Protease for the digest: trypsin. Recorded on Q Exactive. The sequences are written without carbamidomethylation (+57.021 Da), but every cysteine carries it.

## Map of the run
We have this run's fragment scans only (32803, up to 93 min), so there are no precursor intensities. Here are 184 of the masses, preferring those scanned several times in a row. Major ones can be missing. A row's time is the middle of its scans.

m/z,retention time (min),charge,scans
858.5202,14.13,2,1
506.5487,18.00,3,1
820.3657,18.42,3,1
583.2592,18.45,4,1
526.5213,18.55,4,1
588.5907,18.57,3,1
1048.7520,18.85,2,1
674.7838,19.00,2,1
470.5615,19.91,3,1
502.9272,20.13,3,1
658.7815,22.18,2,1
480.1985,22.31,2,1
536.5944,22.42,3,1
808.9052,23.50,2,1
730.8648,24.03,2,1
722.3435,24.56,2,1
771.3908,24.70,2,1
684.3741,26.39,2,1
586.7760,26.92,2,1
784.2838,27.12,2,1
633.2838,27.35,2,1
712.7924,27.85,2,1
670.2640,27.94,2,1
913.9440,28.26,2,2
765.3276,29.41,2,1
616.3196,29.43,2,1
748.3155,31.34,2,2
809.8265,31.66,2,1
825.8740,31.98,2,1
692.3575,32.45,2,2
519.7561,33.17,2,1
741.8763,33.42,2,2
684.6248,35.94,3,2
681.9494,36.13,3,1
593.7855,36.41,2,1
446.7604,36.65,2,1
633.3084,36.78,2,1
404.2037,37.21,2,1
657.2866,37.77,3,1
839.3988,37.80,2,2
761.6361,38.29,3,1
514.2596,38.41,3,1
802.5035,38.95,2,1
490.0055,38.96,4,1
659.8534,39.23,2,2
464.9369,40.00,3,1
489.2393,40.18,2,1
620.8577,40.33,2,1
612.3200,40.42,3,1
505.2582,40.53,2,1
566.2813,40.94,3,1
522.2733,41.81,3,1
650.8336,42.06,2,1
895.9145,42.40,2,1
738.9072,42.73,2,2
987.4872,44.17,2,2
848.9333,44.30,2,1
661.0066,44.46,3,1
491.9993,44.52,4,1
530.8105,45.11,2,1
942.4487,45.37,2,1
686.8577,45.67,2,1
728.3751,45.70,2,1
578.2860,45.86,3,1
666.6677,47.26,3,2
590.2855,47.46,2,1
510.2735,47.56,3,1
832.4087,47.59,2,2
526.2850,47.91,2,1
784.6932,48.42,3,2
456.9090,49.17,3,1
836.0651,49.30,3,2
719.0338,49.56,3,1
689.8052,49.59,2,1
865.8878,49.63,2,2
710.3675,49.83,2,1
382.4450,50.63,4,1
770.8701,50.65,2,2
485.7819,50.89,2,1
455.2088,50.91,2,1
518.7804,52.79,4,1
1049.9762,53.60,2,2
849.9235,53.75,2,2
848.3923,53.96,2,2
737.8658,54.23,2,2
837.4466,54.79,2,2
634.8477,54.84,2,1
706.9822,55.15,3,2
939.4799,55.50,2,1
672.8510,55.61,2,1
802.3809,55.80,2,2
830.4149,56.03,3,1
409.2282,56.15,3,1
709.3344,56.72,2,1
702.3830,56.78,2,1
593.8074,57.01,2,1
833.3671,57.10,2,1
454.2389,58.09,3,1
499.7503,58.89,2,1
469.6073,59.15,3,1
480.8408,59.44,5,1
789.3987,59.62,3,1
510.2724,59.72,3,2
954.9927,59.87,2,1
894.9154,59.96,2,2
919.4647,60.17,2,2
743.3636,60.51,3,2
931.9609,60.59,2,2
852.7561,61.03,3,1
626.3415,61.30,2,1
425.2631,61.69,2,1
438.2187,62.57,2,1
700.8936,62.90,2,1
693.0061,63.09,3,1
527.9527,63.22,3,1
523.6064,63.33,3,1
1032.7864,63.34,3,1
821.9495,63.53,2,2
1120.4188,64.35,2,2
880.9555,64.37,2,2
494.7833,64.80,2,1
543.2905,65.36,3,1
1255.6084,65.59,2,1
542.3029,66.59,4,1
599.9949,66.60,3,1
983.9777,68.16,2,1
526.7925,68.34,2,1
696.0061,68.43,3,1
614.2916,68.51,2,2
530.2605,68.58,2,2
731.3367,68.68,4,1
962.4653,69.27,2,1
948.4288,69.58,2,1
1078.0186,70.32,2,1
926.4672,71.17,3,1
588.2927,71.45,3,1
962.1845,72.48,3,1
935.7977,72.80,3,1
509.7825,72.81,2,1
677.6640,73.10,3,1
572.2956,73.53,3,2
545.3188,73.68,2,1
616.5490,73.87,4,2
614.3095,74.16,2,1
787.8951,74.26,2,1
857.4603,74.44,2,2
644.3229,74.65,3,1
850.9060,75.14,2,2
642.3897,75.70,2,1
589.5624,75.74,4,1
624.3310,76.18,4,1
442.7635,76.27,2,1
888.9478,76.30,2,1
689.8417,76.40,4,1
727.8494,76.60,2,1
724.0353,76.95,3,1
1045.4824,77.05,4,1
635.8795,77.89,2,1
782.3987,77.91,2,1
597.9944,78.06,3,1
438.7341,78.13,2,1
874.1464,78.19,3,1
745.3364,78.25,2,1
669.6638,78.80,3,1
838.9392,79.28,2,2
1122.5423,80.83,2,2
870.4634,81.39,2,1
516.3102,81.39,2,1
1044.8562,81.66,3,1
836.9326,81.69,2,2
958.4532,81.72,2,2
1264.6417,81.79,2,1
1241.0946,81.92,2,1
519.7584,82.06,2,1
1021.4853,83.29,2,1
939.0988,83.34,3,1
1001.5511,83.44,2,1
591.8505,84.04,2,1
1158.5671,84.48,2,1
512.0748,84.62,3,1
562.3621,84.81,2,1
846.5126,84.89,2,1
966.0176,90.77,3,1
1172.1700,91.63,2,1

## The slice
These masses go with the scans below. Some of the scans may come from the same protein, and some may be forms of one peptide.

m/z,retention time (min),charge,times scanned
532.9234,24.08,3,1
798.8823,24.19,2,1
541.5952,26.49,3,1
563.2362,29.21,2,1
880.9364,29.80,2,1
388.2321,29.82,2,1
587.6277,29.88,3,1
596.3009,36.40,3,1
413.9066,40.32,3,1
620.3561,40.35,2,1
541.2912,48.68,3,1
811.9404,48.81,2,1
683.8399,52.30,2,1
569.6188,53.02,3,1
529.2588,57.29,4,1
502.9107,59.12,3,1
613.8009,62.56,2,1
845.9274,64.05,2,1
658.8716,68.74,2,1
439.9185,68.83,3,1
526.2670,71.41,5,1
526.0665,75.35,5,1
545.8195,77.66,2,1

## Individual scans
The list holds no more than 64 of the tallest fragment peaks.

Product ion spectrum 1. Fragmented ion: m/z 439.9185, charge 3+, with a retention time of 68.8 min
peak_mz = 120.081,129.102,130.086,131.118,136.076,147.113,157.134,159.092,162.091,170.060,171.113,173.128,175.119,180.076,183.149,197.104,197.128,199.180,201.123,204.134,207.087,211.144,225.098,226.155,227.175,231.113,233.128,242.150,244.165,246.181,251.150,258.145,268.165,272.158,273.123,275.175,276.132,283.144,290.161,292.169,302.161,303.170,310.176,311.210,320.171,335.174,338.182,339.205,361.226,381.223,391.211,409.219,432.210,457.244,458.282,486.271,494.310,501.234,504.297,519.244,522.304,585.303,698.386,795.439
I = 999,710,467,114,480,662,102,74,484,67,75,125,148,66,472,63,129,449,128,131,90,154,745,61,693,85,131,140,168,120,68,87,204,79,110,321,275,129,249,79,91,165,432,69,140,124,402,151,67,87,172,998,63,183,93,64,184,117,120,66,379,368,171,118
Peak labels:
147.113	y1 +K
310.176	y2 +Y
457.244	y3 +F
585.303	y5 +GA
698.386	y6 +L
795.439	y7 +P
225.098	b2 +HS
338.182	b3 +I
409.219	b4 +A
522.304	b5 +I
129.102	y1-H2O
130.086	y1-NH3
207.087	b2-H2O
320.171	b3-H2O
391.211	b4-H2O
197.104	a2
381.223	a4
494.310	a5
171.113	internal LG
173.128	internal SI-CO
183.149	internal IP-CO
201.123	internal SI
211.144	internal IP
242.150	internal LGA
268.165	internal PLG
272.158	internal SIA
276.132	internal GAF
339.205	internal PLGA
486.271	internal PLGAF
120.081	imm. F
136.076	imm. Y
Shortlist: {"HSIAIPLGAFYK isolated at M+1": 0.99}

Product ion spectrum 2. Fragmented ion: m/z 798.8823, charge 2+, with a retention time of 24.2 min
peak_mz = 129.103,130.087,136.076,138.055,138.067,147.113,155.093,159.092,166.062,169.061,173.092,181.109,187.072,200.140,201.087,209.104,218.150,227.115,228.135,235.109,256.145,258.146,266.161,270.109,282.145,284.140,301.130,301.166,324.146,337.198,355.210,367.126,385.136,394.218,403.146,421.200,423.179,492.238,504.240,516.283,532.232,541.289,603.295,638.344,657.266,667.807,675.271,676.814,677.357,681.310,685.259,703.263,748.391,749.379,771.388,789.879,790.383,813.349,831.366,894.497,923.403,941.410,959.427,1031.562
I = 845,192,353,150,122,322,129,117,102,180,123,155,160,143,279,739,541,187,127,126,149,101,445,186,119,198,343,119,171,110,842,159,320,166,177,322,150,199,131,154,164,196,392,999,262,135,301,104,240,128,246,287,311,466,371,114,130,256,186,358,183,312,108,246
Peak labels:
147.113	y1 +K
218.150	y2 +A
355.210	y3 +H
541.289	y4 +W
638.344	y5 +P
894.497	y7 +KQ
1031.562	y8 +H
516.283	y8 2+
187.072	b2 +EG
403.146	b4 +TD
831.366	b7 +YHK
959.427	b8 +Q
129.103	y1-H2O
130.087	y1-NH3
200.140	y2-H2O
337.198	y3-H2O
749.379	y6-NH3
169.061	b2-H2O
270.109	b3-H2O
385.136	b4-H2O
685.259	b6-H2O
813.349	b7-H2O
941.410	b8-H2O
681.310	b11-H2O 2+
789.879	prec-H2O 2+
181.109	internal HA-CO
209.104	internal HA
256.145	internal PW-CO
266.161	internal HK
284.140	internal PW
301.130	internal YH
324.146	internal WH
394.218	internal HKQ
421.200	internal PWH
492.238	internal PWHA
136.076	imm. Y
159.092	imm. W
790.383	prec-H2O 2+ 13C
Shortlist: {"EGTDYHKQPWHAK": 0.99}

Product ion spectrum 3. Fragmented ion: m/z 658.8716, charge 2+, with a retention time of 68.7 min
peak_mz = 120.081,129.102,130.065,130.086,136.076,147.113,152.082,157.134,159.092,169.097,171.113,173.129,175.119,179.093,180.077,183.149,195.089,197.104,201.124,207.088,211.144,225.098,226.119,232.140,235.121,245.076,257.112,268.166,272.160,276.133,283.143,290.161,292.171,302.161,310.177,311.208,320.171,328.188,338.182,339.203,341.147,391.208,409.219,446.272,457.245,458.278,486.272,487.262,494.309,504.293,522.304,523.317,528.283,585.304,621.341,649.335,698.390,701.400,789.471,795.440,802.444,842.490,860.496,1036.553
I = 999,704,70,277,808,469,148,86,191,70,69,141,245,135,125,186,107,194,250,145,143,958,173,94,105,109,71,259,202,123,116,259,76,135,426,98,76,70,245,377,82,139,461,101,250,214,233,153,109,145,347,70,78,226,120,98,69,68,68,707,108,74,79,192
Peak labels:
147.113	y1 +K
310.177	y2 +Y
457.245	y3 +F
528.283	y4 +A
585.304	y5 +G
698.390	y6 +L
795.440	y7 +P
225.098	b2 +HS
338.182	b3 +I
409.219	b4 +A
522.304	b5 +I
860.496	b9
504.293	b10 2+ +F
129.102	y1-H2O
130.086	y1-NH3
207.088	b2-H2O
320.171	b3-H2O
391.208	b4-H2O
842.490	b9-H2O
197.104	a2
494.309	a5
171.113	internal LG
173.129	internal SI-CO
183.149	internal IP-CO
201.124	internal SI
211.144	internal IP
268.166	internal PLG
272.160	internal SIA
276.133	internal GAF
339.203	internal PLGA
486.272	internal PLGAF
649.335	internal PLGAFY
120.081	imm. F
136.076	imm. Y
Shortlist: {"HSIAIPLGAFYK": 0.99}

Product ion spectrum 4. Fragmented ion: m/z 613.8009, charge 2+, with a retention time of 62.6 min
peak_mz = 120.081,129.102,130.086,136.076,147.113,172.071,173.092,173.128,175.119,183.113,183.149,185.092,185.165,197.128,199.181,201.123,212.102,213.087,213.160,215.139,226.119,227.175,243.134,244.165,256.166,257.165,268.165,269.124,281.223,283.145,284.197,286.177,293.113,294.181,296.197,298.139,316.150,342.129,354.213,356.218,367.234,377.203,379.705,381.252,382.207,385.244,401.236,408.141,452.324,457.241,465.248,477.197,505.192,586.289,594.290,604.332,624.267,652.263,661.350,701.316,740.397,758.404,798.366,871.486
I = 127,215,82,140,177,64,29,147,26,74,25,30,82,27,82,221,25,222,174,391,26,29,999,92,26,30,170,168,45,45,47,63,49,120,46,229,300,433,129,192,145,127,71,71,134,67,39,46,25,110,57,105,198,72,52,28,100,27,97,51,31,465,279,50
Peak labels:
147.113	y1 +K
294.181	y2 +F
457.241	y3 +Y
586.289	y4 +E
701.316	y5 +D
798.366	y6 +P
201.123	b2 +IS
316.150	b3 +D
129.102	y1-H2O
130.086	y1-NH3
183.113	b2-H2O
298.139	b3-H2O
173.128	a2
342.129	internal PDE
408.141	internal DEY
505.192	internal PDEY
652.263	internal PDEYF
120.081	imm. F
136.076	imm. Y
Shortlist: {"ISDIPDEYFK": 0.99}
Probable second peptide in the scan: IEILPGGGITEK (2+), giving b2 243.134, b3 356.218, y3 377.203, y6 604.332, y7 661.350, y8 758.404, y9 871.486

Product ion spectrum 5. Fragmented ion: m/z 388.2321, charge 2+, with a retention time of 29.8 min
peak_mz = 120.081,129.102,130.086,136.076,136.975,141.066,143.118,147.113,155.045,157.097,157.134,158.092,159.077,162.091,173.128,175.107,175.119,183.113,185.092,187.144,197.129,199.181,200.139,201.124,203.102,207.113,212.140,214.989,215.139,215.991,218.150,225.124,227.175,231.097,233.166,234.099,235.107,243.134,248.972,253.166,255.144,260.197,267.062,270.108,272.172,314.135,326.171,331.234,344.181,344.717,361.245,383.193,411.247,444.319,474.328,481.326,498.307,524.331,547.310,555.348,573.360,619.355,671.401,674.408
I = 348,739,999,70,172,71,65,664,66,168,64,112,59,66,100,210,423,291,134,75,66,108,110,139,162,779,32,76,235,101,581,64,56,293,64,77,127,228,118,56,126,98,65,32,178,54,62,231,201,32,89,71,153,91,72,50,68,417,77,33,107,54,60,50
Peak labels:
147.113	y1 +K
218.150	y2 +A
331.234	y3 +I
444.319	y4 +L
573.360	y5 +E
674.408	y6 +T
203.102	b2 +TT
129.102	y1-H2O
130.086	y1-NH3
200.139	y2-H2O
201.124	y2-NH3
555.348	y5-H2O
185.092	b2-H2O
314.135	b3-H2O
175.107	a2
326.171	internal TEL-H2O
344.181	internal TEL
Shortlist: {"TTELIAK": 0.99}

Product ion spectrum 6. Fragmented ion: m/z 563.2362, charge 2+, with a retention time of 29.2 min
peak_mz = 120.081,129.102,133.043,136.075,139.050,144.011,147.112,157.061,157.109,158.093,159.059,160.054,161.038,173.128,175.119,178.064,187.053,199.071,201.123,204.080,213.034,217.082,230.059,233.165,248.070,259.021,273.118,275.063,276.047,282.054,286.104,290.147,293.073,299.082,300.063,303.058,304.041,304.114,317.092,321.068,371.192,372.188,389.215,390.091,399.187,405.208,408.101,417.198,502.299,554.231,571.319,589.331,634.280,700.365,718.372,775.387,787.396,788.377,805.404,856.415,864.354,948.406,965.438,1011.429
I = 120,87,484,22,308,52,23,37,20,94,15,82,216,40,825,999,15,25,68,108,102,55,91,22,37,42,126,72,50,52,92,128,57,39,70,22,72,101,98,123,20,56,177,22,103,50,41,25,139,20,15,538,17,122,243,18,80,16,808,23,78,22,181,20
Peak labels:
175.119	y1 +R
290.147	y2 +D
389.215	y3 +V
502.299	y4 +L
589.331	y5 +S
718.372	y6 +E
805.404	y7 +S
965.438	y8 +C
321.068	b2 +CC
408.101	b3 +S
157.109	y1-H2O
158.093	y1-NH3
273.118	y2-NH3
372.188	y3-NH3
571.319	y5-H2O
700.365	y6-H2O
787.396	y7-H2O
788.377	y7-NH3
948.406	y8-NH3
303.058	b2-H2O
390.091	b3-H2O
133.043	a1
293.073	a2
554.231	prec-H2O 2+
173.128	internal SL-CO
199.071	internal SE-H2O
201.123	internal SL
217.082	internal SE
230.059	internal CS-H2O
248.070	internal CS
286.104	internal SES-H2O
304.114	internal SES
417.198	internal SESL
Shortlist: {"CCSESLVDR": 0.99}

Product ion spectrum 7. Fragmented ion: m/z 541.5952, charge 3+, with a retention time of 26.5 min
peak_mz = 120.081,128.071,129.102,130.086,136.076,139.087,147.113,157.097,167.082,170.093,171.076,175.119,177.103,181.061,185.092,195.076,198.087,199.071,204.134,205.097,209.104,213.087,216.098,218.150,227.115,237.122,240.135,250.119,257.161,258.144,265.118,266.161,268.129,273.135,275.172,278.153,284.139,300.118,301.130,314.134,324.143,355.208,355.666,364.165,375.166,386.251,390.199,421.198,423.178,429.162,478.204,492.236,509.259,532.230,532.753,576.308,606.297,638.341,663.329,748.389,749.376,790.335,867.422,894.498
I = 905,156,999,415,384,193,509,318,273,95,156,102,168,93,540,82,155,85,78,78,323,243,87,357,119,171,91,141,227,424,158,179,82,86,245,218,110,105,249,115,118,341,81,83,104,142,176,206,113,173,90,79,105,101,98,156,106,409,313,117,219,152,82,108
Relative to scan 2, the neutral mass is about 26.01 Da heavier. Recurring here: that scan's y1, y2, y3, y5 and y7. Moved by the same mass: that scan's b2 to 213.087, b4 to 429.162.
Peak labels:
147.113	y1 +K
218.150	y2 +A
355.208	y3 +H
638.341	y5 +PW
894.498	y7 +KQ
213.087	b2 +(+26)-EG
314.134	b3 +T
429.162	b4 +D
129.102	y1-H2O
130.086	y1-NH3
749.376	y6-NH3
195.076	b2-H2O
128.071	a1
185.092	a2
421.198	internal PWH
492.236	internal PWHA
136.076	imm. Y
Shortlist: {"(+26)-EGTDYHKQPWHAK": 0.85}

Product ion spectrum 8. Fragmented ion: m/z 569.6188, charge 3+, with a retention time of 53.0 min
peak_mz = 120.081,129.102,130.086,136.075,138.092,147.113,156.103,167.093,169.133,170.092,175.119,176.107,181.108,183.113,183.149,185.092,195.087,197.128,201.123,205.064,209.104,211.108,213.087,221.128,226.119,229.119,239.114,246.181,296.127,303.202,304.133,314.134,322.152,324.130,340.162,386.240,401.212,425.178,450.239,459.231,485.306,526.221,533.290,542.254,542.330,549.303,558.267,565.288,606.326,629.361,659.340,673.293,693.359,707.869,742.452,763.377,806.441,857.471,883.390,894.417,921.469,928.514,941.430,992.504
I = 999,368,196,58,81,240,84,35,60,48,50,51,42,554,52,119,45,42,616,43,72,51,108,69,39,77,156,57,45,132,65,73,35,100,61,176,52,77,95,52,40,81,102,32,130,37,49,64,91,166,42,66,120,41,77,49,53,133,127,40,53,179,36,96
Peak labels:
147.113	y1 +K
246.181	y2 +V
303.202	y3 +G
450.239	y4 +M(ox)
549.303	y5 +V
606.326	y6 +G
693.359	y7 +S
806.441	y8 +L
921.469	y9 +D
992.504	y10 +A
565.288	y11 2+ +H
229.119	b2 +EV
129.102	y1-H2O
130.086	y1-NH3
386.240	y4-CH4SO
485.306	y5-CH4SO
542.330	y6-CH4SO
629.361	y7-CH4SO
857.471	y9-CH4SO
928.514	y10-CH4SO
533.290	y11-CH4SO 2+
211.108	b2-H2O
883.390	b8-H2O
542.254	b10-H2O 2+
201.123	a2
181.108	internal HA-CO
205.064	internal M(ox)G
209.104	internal HA
239.114	internal TH
304.133	internal GVM(ox)
322.152	internal TTH-H2O
324.130	internal HAD
340.162	internal TTH
425.178	internal THAD
120.081	imm. F
Shortlist: {"EVFTTHADLSGVM(ox)GVK": 0.99}

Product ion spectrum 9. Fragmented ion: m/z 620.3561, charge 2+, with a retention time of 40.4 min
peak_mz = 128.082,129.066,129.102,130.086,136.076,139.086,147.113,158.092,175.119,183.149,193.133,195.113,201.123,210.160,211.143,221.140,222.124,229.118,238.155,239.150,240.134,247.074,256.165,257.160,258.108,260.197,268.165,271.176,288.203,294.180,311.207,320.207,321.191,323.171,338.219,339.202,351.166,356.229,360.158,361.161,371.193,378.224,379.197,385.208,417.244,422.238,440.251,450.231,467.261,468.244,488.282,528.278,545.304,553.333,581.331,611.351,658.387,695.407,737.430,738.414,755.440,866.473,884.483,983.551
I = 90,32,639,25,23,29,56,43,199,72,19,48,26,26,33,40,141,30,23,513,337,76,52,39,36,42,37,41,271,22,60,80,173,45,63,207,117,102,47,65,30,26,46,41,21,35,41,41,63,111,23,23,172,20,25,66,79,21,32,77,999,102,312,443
Peak labels:
175.119	y1 +R
288.203	y2 +L
417.244	y3 +E
488.282	y4 +A
545.304	y5 +G
658.387	y6 +L
755.440	y7 +P
378.224	y7 2+
884.483	y8 +E
983.551	y9 +V
257.160	b2 +QK
356.229	b3 +V
695.407	b6 +EPL
158.092	y1-NH3
271.176	y2-NH3
528.278	y5-NH3
737.430	y7-H2O
738.414	y7-NH3
866.473	y8-H2O
239.150	b2-H2O
240.134	b2-NH3
338.219	b3-H2O
339.202	b3-NH3
467.261	b4-H2O
468.244	b4-NH3
611.351	prec-H2O 2+
129.066	internal GA
183.149	internal PL-CO
201.123	internal VE-CO
211.143	internal PL
229.118	internal VE
258.108	internal GAE
268.165	internal PLG
371.193	internal LGAE
581.331	internal PLGAEL
Shortlist: {"QKVEPLGAELR": 0.99}

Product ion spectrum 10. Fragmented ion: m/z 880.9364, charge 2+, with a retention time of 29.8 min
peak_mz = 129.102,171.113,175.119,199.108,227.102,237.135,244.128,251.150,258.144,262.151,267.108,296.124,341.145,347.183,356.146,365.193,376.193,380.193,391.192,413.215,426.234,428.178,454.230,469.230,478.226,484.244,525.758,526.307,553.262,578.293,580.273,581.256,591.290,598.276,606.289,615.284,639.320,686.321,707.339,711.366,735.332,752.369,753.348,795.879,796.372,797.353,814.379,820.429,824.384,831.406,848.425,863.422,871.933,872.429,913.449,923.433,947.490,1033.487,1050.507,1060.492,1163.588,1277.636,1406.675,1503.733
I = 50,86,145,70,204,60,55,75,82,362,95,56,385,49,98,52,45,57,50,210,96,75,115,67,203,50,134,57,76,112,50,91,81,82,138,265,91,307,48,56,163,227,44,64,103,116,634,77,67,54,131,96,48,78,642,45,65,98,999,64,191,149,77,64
Peak labels:
175.119	y1 +R
262.151	y2 +S
391.192	y3 +E
478.226	y4 +S
615.284	y5 +H
686.321	y6 +A
814.379	y7 +Q
913.449	y8 +V
1050.507	y9 +H
525.758	y9 2+
1163.588	y10 +I
1277.636	y11 +N
639.320	y11 2+
1406.675	y12 +E
1503.733	y13 +P
752.369	y13 2+
795.879	y14 2+ +S
171.113	b2 +LG
258.144	b3 +S
484.244	b5 +PE
711.366	b7 +NI
848.425	b8 +H
947.490	b9 +V
796.372	y7-H2O
797.353	y7-NH3
1033.487	y9-NH3
580.273	b6-H2O
581.256	b6-NH3
831.406	b8-NH3
820.429	a8
871.933	prec-H2O 2+
872.429	prec-NH3 2+
199.108	internal PE-CO
227.102	internal PE
237.135	internal HV
251.150	internal IH
341.145	internal PEN
365.193	internal NIH
428.178	internal SPEN
454.230	internal PENI
591.290	internal PENIH
Shortlist: {"LGSPENIHVQAHSESR": 0.99}

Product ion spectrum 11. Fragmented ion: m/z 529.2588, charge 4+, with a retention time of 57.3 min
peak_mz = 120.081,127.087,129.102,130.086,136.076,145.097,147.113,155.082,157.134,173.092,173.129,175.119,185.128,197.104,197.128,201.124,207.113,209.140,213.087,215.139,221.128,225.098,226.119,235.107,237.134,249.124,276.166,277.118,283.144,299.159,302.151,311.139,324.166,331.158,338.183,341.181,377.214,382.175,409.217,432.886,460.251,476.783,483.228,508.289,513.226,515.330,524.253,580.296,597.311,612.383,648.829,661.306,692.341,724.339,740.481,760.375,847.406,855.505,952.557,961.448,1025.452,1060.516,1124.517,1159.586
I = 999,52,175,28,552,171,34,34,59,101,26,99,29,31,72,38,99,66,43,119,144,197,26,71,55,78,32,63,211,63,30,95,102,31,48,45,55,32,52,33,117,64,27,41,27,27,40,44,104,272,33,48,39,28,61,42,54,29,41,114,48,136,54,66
Peak labels:
175.119	y1 +R
276.166	y2 +T
377.214	y3 +T
524.253	y4 +M(ox)
661.306	y5 +H
331.158	y5 2+
1025.452	y8 +NSY
513.226	y8 2+
1124.517	y9 +V
724.339	y12 2+ +SHV
173.092	b2 +AT
483.228	b4 +FY
460.251	y4-CH4SO
597.311	y5-CH4SO
299.159	y5-CH4SO 2+
760.375	y6-CH4SO
847.406	y7-CH4SO
1060.516	y9-CH4SO
1159.586	y10-CH4SO
692.341	y12-CH4SO 2+
155.082	b2-H2O
302.151	b3-H2O
961.448	b17-H2O 2+
145.097	a2
157.134	internal AL-CO
173.129	internal LS-CO
185.128	internal AL
197.104	internal SH-CO
201.124	internal LS
207.113	internal YA-CO
209.140	internal HV-CO
221.128	internal TF-CO
225.098	internal SH
235.107	internal YA
237.134	internal HV
249.124	internal TF
283.144	internal FY-CO
311.139	internal FY
324.166	internal SHV
338.183	internal LSH
382.175	internal FYA
409.217	internal ALSH
120.081	imm. F
136.076	imm. Y
Shortlist: {"ATFYALSHVVNSYHM(ox)TTR": 0.99}

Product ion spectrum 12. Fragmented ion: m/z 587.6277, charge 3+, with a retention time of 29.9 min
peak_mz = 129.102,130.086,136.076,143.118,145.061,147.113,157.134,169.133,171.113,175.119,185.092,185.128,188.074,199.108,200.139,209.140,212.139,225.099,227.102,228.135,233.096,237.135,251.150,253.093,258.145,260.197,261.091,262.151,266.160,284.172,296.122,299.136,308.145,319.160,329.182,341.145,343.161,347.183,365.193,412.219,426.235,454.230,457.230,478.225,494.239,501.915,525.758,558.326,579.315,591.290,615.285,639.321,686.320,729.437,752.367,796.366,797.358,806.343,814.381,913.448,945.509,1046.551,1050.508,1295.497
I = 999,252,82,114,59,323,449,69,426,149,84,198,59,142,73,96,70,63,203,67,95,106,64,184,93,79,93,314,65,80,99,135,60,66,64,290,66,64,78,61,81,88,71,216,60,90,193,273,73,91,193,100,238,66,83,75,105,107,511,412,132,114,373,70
Same neutral mass as scan 10, at another charge and at about the same time. The peaks in common include scan 10's y5, y6, y7, y8, y9, y9 2+, y11 2+ and y13 2+.
Peak labels:
175.119	y1 +R
262.151	y2 +S
478.225	y4 +SE
615.285	y5 +H
308.145	y5 2+
686.320	y6 +A
814.381	y7 +Q
913.448	y8 +V
457.230	y8 2+
1050.508	y9 +H
525.758	y9 2+
639.321	y11 2+ +NI
752.367	y13 2+ +PE
501.915	y13 3+
171.113	b2 +LG
258.145	b3 +S
796.366	y7-H2O
797.358	y7-NH3
143.118	a2
341.145	internal PEN
365.193	internal NIH
454.230	internal PENI
494.239	internal ENIH
591.290	internal PENIH
Shortlist: {"LGSPENIHVQAHSESR": 0.99}

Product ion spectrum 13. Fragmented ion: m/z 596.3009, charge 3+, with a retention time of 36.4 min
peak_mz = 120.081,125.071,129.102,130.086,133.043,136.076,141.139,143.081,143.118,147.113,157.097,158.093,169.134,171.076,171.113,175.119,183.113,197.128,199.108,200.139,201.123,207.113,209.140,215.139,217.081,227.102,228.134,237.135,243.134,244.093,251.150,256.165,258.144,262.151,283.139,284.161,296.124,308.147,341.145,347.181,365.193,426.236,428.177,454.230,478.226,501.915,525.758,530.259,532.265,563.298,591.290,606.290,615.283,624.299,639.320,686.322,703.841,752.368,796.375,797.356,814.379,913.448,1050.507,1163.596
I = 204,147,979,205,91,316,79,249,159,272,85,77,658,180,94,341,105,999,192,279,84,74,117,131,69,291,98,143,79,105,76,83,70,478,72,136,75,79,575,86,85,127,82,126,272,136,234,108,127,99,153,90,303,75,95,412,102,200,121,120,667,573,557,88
Relative to scan 12, the neutral mass is about 26.02 Da heavier. Recurring here: scan 12's y6, y7, y8, y9, y9 2+, y11 2+, y13 2+ and y13 3+. Shifted by that mass: scan 12's b2 to 197.128, b3 to 284.161.
Peak labels:
175.119	y1 +R
262.151	y2 +S
478.226	y4 +SE
615.283	y5 +H
308.147	y5 2+
686.322	y6 +A
814.379	y7 +Q
913.448	y8 +V
1050.507	y9 +H
525.758	y9 2+
1163.596	y10 +I
639.320	y11 2+ +N
703.841	y12 2+ +E
752.368	y13 2+ +P
501.915	y13 3+
197.128	b2 +(+26)-LG
284.161	b3 +S
624.299	b6 +PEN
158.093	y1-NH3
796.375	y7-H2O
797.356	y7-NH3
606.290	b6-H2O
169.134	a2
256.165	a3
199.108	internal PE-CO
200.139	internal NI-CO
209.140	internal HV-CO
217.081	internal SE
227.102	internal PE
228.134	internal NI
237.135	internal HV
244.093	internal EN
251.150	internal IH
341.145	internal PEN
365.193	internal NIH
428.177	internal SPEN
454.230	internal PENI
591.290	internal PENIH
Shortlist: {"(+26)-LGSPENIHVQAHSESR": 0.85}

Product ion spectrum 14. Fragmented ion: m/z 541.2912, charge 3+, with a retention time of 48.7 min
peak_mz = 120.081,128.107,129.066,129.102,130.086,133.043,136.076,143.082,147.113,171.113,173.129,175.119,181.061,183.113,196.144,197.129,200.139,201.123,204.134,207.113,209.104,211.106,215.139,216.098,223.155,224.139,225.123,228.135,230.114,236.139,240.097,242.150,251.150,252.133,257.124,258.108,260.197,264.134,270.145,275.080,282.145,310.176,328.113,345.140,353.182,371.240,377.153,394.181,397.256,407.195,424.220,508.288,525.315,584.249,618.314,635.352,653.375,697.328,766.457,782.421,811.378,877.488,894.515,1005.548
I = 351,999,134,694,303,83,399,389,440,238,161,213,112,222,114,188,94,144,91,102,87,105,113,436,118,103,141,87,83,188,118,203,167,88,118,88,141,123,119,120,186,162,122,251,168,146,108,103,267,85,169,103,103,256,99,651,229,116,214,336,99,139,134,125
Peak labels:
147.113	y1 +K
260.197	y2 +I
397.256	y3 +H
525.315	y4 +Q
653.375	y5 +Q
766.457	y6 +I
894.515	y7 +Q
143.082	b2 +AA
230.114	b3 +S
129.102	y1-H2O
130.086	y1-NH3
508.288	y4-NH3
877.488	y7-NH3
1005.548	y8-NH3
345.140	internal SQE
394.181	internal QQH
Shortlist: {"AASQELQQIQQHIK": 0.99}

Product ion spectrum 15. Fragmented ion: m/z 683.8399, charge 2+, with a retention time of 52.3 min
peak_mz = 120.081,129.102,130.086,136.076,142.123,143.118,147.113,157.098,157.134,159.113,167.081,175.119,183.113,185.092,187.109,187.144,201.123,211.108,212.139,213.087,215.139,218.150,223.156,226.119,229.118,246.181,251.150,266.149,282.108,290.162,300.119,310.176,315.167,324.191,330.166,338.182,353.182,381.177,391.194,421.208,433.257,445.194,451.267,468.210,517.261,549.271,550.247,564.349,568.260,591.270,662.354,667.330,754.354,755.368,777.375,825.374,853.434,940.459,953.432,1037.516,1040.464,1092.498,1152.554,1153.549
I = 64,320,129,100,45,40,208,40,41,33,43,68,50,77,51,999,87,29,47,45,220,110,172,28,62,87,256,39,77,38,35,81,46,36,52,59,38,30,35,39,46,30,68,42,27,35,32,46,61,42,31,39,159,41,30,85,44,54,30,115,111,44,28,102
Peak labels:
147.113	y1 +K
310.176	y2 +Y
568.260	y4 +EE
667.330	y5 +V
853.434	y7 +VS
940.459	y8 +S
1037.516	y9 +P
215.139	b2 +TI
330.166	b3 +D
129.102	y1-H2O
130.086	y1-NH3
421.208	y3-H2O
550.247	y4-H2O
187.144	a2
157.098	internal PS-CO
159.113	internal SV-CO
167.081	internal PS-H2O
185.092	internal PS
187.109	internal SV
201.123	internal ID-CO
213.087	internal DP
229.118	internal ID
282.108	internal DPS-H2O
300.119	internal DPS
445.194	internal SVEE
136.076	imm. Y
Shortlist: {"TIDPSVSVEEYK": 0.99}
Probable second peptide in the scan: TILSQAYAESER (2+), giving y1 175.119, y3 391.194, y5 591.270, y7 825.374, y8 953.432, y9 1040.464, y10 1153.549

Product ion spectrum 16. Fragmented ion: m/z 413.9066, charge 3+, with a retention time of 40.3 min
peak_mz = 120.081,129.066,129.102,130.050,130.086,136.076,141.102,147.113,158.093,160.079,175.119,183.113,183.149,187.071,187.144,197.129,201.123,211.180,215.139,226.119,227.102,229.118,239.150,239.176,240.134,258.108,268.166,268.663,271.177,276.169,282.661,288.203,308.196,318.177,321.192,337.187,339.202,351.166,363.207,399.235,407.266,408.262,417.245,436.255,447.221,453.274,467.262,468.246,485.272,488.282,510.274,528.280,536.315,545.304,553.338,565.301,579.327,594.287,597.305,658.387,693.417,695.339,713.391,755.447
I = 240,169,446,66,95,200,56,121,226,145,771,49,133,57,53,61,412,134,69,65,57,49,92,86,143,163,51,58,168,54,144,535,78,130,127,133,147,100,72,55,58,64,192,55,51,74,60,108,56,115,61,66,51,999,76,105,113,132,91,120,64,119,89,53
The same neutral mass as scan 9, at another charge and at about the same time. The peaks in common include that scan's y1, y2, y3, y4, y5, y6 and y7.
Peak labels:
175.119	y1 +R
288.203	y2 +L
417.245	y3 +E
488.282	y4 +A
545.304	y5 +G
658.387	y6 +L
755.447	y7 +P
485.272	b4
158.093	y1-NH3
271.177	y2-NH3
399.235	y3-H2O
528.280	y5-NH3
239.150	b2-H2O
240.134	b2-NH3
120.081	b2-H2O 2+
339.202	b3-NH3
467.262	b4-H2O
468.246	b4-NH3
565.301	b5-NH3
282.661	b5-H2O 2+
129.066	internal GA
201.123	internal VE-CO
227.102	internal EP
229.118	internal VE
258.108	internal GAE
268.166	internal PLG
Shortlist: {"QKVEPLGAELR": 0.99}

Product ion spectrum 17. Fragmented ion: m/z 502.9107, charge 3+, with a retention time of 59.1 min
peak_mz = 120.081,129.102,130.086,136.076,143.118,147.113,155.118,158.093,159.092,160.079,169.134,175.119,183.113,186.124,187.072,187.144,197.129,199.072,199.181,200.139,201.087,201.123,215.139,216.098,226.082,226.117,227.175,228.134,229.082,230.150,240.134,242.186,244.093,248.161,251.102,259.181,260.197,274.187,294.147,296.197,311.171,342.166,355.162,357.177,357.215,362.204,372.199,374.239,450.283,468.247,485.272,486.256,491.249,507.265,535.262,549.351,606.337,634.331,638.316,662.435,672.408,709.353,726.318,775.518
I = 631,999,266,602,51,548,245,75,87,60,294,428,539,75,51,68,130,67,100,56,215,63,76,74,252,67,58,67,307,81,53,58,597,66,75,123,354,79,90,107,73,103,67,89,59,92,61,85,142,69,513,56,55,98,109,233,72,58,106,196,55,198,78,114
Peak labels:
175.119	y1 +R
726.318	y6
372.199	b3 +SRQ
535.262	b4 +Y
634.331	b5 +V
158.093	y1-NH3
507.265	a4
606.337	a5
120.081	imm. F
136.076	imm. Y
Shortlist: {"SRQYVFGSFMER": 0.60}

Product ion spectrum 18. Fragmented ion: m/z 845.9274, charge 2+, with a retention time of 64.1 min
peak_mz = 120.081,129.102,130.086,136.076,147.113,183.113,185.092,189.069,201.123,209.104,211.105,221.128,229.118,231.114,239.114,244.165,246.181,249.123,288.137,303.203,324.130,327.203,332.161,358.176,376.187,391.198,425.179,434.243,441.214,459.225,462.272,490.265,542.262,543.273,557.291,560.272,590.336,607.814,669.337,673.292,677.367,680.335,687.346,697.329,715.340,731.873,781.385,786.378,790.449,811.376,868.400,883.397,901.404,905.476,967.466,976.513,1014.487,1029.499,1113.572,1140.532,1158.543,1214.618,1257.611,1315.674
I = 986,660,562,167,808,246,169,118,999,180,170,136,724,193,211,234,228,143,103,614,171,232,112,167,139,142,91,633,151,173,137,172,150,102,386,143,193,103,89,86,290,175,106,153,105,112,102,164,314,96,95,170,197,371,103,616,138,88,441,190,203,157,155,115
Relative to scan 8, this peptide measures about 15.99 Da lighter. The peaks in common include that scan's b2, y1, y2 and y3. Moved by the same mass: that scan's y4 to 434.243, y6 to 590.336, y7 to 677.367, y8 to 790.449, y9 to 905.476.
Peak labels:
147.113	y1 +K
246.181	y2 +V
303.203	y3 +G
434.243	y4 +M
590.336	y6 +GV
677.367	y7 +S
790.449	y8 +L
905.476	y9 +D
976.513	y10 +A
1113.572	y11 +H
557.291	y11 2+
1214.618	y12 +T
607.814	y12 2+
1315.674	y13 +T
731.873	y14 2+ +F
229.118	b2 +EV
376.187	b3 +F
715.340	b6 +TTH
786.378	b7 +A
901.404	b8 +D
1014.487	b9 +L
1158.543	b11 +SG
1257.611	b12 +V
129.102	y1-H2O
130.086	y1-NH3
211.105	b2-H2O
358.176	b3-H2O
459.225	b4-H2O
560.272	b5-H2O
697.329	b6-H2O
883.397	b8-H2O
542.262	b10-H2O 2+
1140.532	b11-H2O
201.123	a2
687.346	a6
189.069	internal MG
209.104	internal HA
221.128	internal FT-CO
231.114	internal VM
239.114	internal TH
249.123	internal FT
288.137	internal GVM
324.130	internal HAD
425.179	internal THAD
120.081	imm. F
Shortlist: {"EVFTTHADLSGVMGVK": 0.99}

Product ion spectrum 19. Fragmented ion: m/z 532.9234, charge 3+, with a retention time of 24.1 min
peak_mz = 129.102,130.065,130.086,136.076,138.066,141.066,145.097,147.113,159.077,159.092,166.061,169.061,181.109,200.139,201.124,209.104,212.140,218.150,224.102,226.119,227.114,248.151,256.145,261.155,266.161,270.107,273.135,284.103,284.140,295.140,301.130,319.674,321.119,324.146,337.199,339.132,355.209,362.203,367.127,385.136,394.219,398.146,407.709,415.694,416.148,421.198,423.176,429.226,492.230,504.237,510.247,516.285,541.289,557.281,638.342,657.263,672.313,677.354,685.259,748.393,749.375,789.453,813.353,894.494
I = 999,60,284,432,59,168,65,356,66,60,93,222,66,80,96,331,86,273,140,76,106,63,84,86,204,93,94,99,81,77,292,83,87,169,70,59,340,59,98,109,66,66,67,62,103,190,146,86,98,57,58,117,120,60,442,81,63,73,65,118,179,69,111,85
The same neutral mass as scan 2, in a different charge state and at about the same time. Shared peaks include that scan's y1, y2, y3, y4, y5, y7 and y8 2+.
Peak labels:
147.113	y1 +K
218.150	y2 +A
355.209	y3 +H
541.289	y4 +W
638.342	y5 +P
319.674	y5 2+
894.494	y7 +KQ
516.285	y8 2+ +H
129.102	y1-H2O
130.086	y1-NH3
200.139	y2-H2O
201.124	y2-NH3
337.199	y3-H2O
749.375	y6-NH3
169.061	b2-H2O
270.107	b3-H2O
385.136	b4-H2O
685.259	b6-H2O
813.353	b7-H2O
159.077	a2
394.219	internal HKQ
421.198	internal PWH
429.226	internal YHK
557.281	internal YHKQ
136.076	imm. Y
159.092	imm. W
Shortlist: {"EGTDYHKQPWHAK": 0.99}

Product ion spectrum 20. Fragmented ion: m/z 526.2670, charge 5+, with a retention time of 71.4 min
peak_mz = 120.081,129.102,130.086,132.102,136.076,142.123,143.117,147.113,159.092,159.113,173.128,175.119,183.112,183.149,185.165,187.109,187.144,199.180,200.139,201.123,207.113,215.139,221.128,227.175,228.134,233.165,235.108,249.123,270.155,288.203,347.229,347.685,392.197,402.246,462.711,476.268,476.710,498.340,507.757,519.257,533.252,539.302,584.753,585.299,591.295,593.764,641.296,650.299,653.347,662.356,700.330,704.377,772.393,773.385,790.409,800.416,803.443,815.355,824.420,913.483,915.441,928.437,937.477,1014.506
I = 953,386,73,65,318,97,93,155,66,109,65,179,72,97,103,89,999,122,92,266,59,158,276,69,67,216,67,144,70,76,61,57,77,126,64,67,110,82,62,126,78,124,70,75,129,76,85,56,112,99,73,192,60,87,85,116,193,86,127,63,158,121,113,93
Peak labels:
175.119	y1 +R
288.203	y2 +I
402.246	y3 +N
539.302	y4 +H
270.155	y4 2+
653.347	y5 +N
800.416	y6 +F
915.441	y7 +D
1014.506	y8 +V
507.757	y8 2+
215.139	b2 +TI
392.197	y6-NH3 2+
187.144	a2
120.081	imm. F
Shortlist: {"TILDDLRAEDHFSVVDFNHNIR isolated at M+1": 0.90}

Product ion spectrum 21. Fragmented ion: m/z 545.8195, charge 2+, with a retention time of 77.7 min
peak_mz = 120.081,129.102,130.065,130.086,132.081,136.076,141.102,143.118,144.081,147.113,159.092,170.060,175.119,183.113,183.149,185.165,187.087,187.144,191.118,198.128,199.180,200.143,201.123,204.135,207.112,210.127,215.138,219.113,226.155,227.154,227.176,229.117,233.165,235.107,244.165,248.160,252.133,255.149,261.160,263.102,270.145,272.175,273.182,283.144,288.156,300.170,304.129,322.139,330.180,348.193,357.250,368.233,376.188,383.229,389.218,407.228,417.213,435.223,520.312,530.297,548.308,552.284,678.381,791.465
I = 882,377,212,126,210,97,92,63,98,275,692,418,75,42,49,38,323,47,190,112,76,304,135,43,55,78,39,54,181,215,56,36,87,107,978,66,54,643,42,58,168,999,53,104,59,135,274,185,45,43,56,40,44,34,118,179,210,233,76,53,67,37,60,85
Peak labels:
147.113	y1 +K
244.165	y2 +P
357.250	y3 +I
678.381	y6 +SSF
791.465	y7 +I
300.170	b2 +WI
129.102	y1-H2O
130.086	y1-NH3
226.155	y2-H2O
272.175	a2
270.145	internal ISS-H2O
288.156	internal ISS
304.129	internal SSF-H2O
322.139	internal SSF
330.180	internal SFI-H2O
348.193	internal SFI
435.223	internal ISSF
120.081	imm. F
159.092	imm. W
Shortlist: {"WIISSFIPK": 0.99}

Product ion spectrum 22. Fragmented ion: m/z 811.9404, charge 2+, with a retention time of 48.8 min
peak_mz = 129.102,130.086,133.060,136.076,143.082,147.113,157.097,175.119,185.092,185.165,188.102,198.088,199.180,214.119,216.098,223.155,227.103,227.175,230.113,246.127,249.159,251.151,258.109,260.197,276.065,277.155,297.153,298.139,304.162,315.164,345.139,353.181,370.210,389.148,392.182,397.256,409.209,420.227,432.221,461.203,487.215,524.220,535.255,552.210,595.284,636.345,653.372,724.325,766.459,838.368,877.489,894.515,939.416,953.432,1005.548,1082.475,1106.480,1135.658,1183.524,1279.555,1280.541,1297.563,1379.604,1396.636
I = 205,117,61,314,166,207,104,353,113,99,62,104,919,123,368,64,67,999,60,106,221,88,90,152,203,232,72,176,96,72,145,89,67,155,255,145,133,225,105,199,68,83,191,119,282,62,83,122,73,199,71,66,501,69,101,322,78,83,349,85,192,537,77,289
Peak labels:
147.113	y1 +K
260.197	y2 +I
397.256	y3 +H
653.372	y5 +QQ
766.459	y6 +I
894.515	y7 +Q
1135.658	y9 +LQ
143.082	b2 +AA
230.113	b3 +S
487.215	b5 +QE
129.102	y1-H2O
130.086	y1-NH3
636.345	y5-NH3
877.489	y7-NH3
1005.548	y8-NH3
Shortlist: {"AASQELQQIQQHIK isolated at M+1": 0.90}

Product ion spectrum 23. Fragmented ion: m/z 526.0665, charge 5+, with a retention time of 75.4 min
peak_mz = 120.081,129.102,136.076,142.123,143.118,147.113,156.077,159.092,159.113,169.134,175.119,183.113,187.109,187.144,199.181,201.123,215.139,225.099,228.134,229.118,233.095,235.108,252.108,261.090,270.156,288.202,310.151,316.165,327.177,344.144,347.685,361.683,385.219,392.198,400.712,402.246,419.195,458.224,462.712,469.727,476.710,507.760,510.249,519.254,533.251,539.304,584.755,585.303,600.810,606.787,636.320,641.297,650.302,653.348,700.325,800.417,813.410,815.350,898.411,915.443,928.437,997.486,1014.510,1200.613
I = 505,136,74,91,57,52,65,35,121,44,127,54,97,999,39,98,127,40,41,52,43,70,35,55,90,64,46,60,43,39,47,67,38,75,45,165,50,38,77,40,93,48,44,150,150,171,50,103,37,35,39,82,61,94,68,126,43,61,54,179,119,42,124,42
Peak labels:
175.119	y1 +R
288.202	y2 +I
402.246	y3 +N
539.304	y4 +H
270.156	y4 2+
653.348	y5 +N
327.177	y5 2+
800.417	y6 +F
400.712	y6 2+
915.443	y7 +D
458.224	y7 2+
1014.510	y8 +V
507.760	y8 2+
1200.613	y10 +SV
600.810	y10 2+
215.139	b2 +TI
385.219	y3-NH3
636.320	y5-NH3
392.198	y6-NH3 2+
898.411	y7-NH3
997.486	y8-NH3
187.144	a2
159.113	internal SV-CO
187.109	internal SV
201.123	internal LD-CO
228.134	internal NI
229.118	internal LD
235.108	internal FS
252.108	internal NH
344.144	internal LDD
120.081	imm. F
Shortlist: {"TILDDLRAEDHFSVVDFNHNIR": 0.90}

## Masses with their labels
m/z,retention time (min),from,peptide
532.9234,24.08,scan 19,EGTDYHKQPWHAK
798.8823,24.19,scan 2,EGTDYHKQPWHAK
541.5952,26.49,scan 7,(+26)-EGTDYHKQPWHAK
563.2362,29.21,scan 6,CCSESLVDR
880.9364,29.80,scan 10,LGSPENIHVQAHSESR
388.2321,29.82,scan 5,TTELIAK
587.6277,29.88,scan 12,LGSPENIHVQAHSESR
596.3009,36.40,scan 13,(+26)-LGSPENIHVQAHSESR
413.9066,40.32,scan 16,QKVEPLGAELR
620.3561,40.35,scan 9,QKVEPLGAELR
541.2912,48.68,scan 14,AASQELQQIQQHIK
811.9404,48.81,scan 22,AASQELQQIQQHIK isolated at M+1
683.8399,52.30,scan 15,TIDPSVSVEEYK
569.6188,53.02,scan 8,EVFTTHADLSGVM(ox)GVK
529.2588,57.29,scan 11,ATFYALSHVVNSYHM(ox)TTR
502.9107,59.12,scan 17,SRQYVFGSFMER (uncertain)
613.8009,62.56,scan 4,ISDIPDEYFK
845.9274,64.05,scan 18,EVFTTHADLSGVMGVK
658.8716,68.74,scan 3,HSIAIPLGAFYK
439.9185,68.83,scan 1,HSIAIPLGAFYK isolated at M+1
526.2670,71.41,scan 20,TILDDLRAEDHFSVVDFNHNIR isolated at M+1
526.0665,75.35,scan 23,TILDDLRAEDHFSVVDFNHNIR
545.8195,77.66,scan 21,WIISSFIPK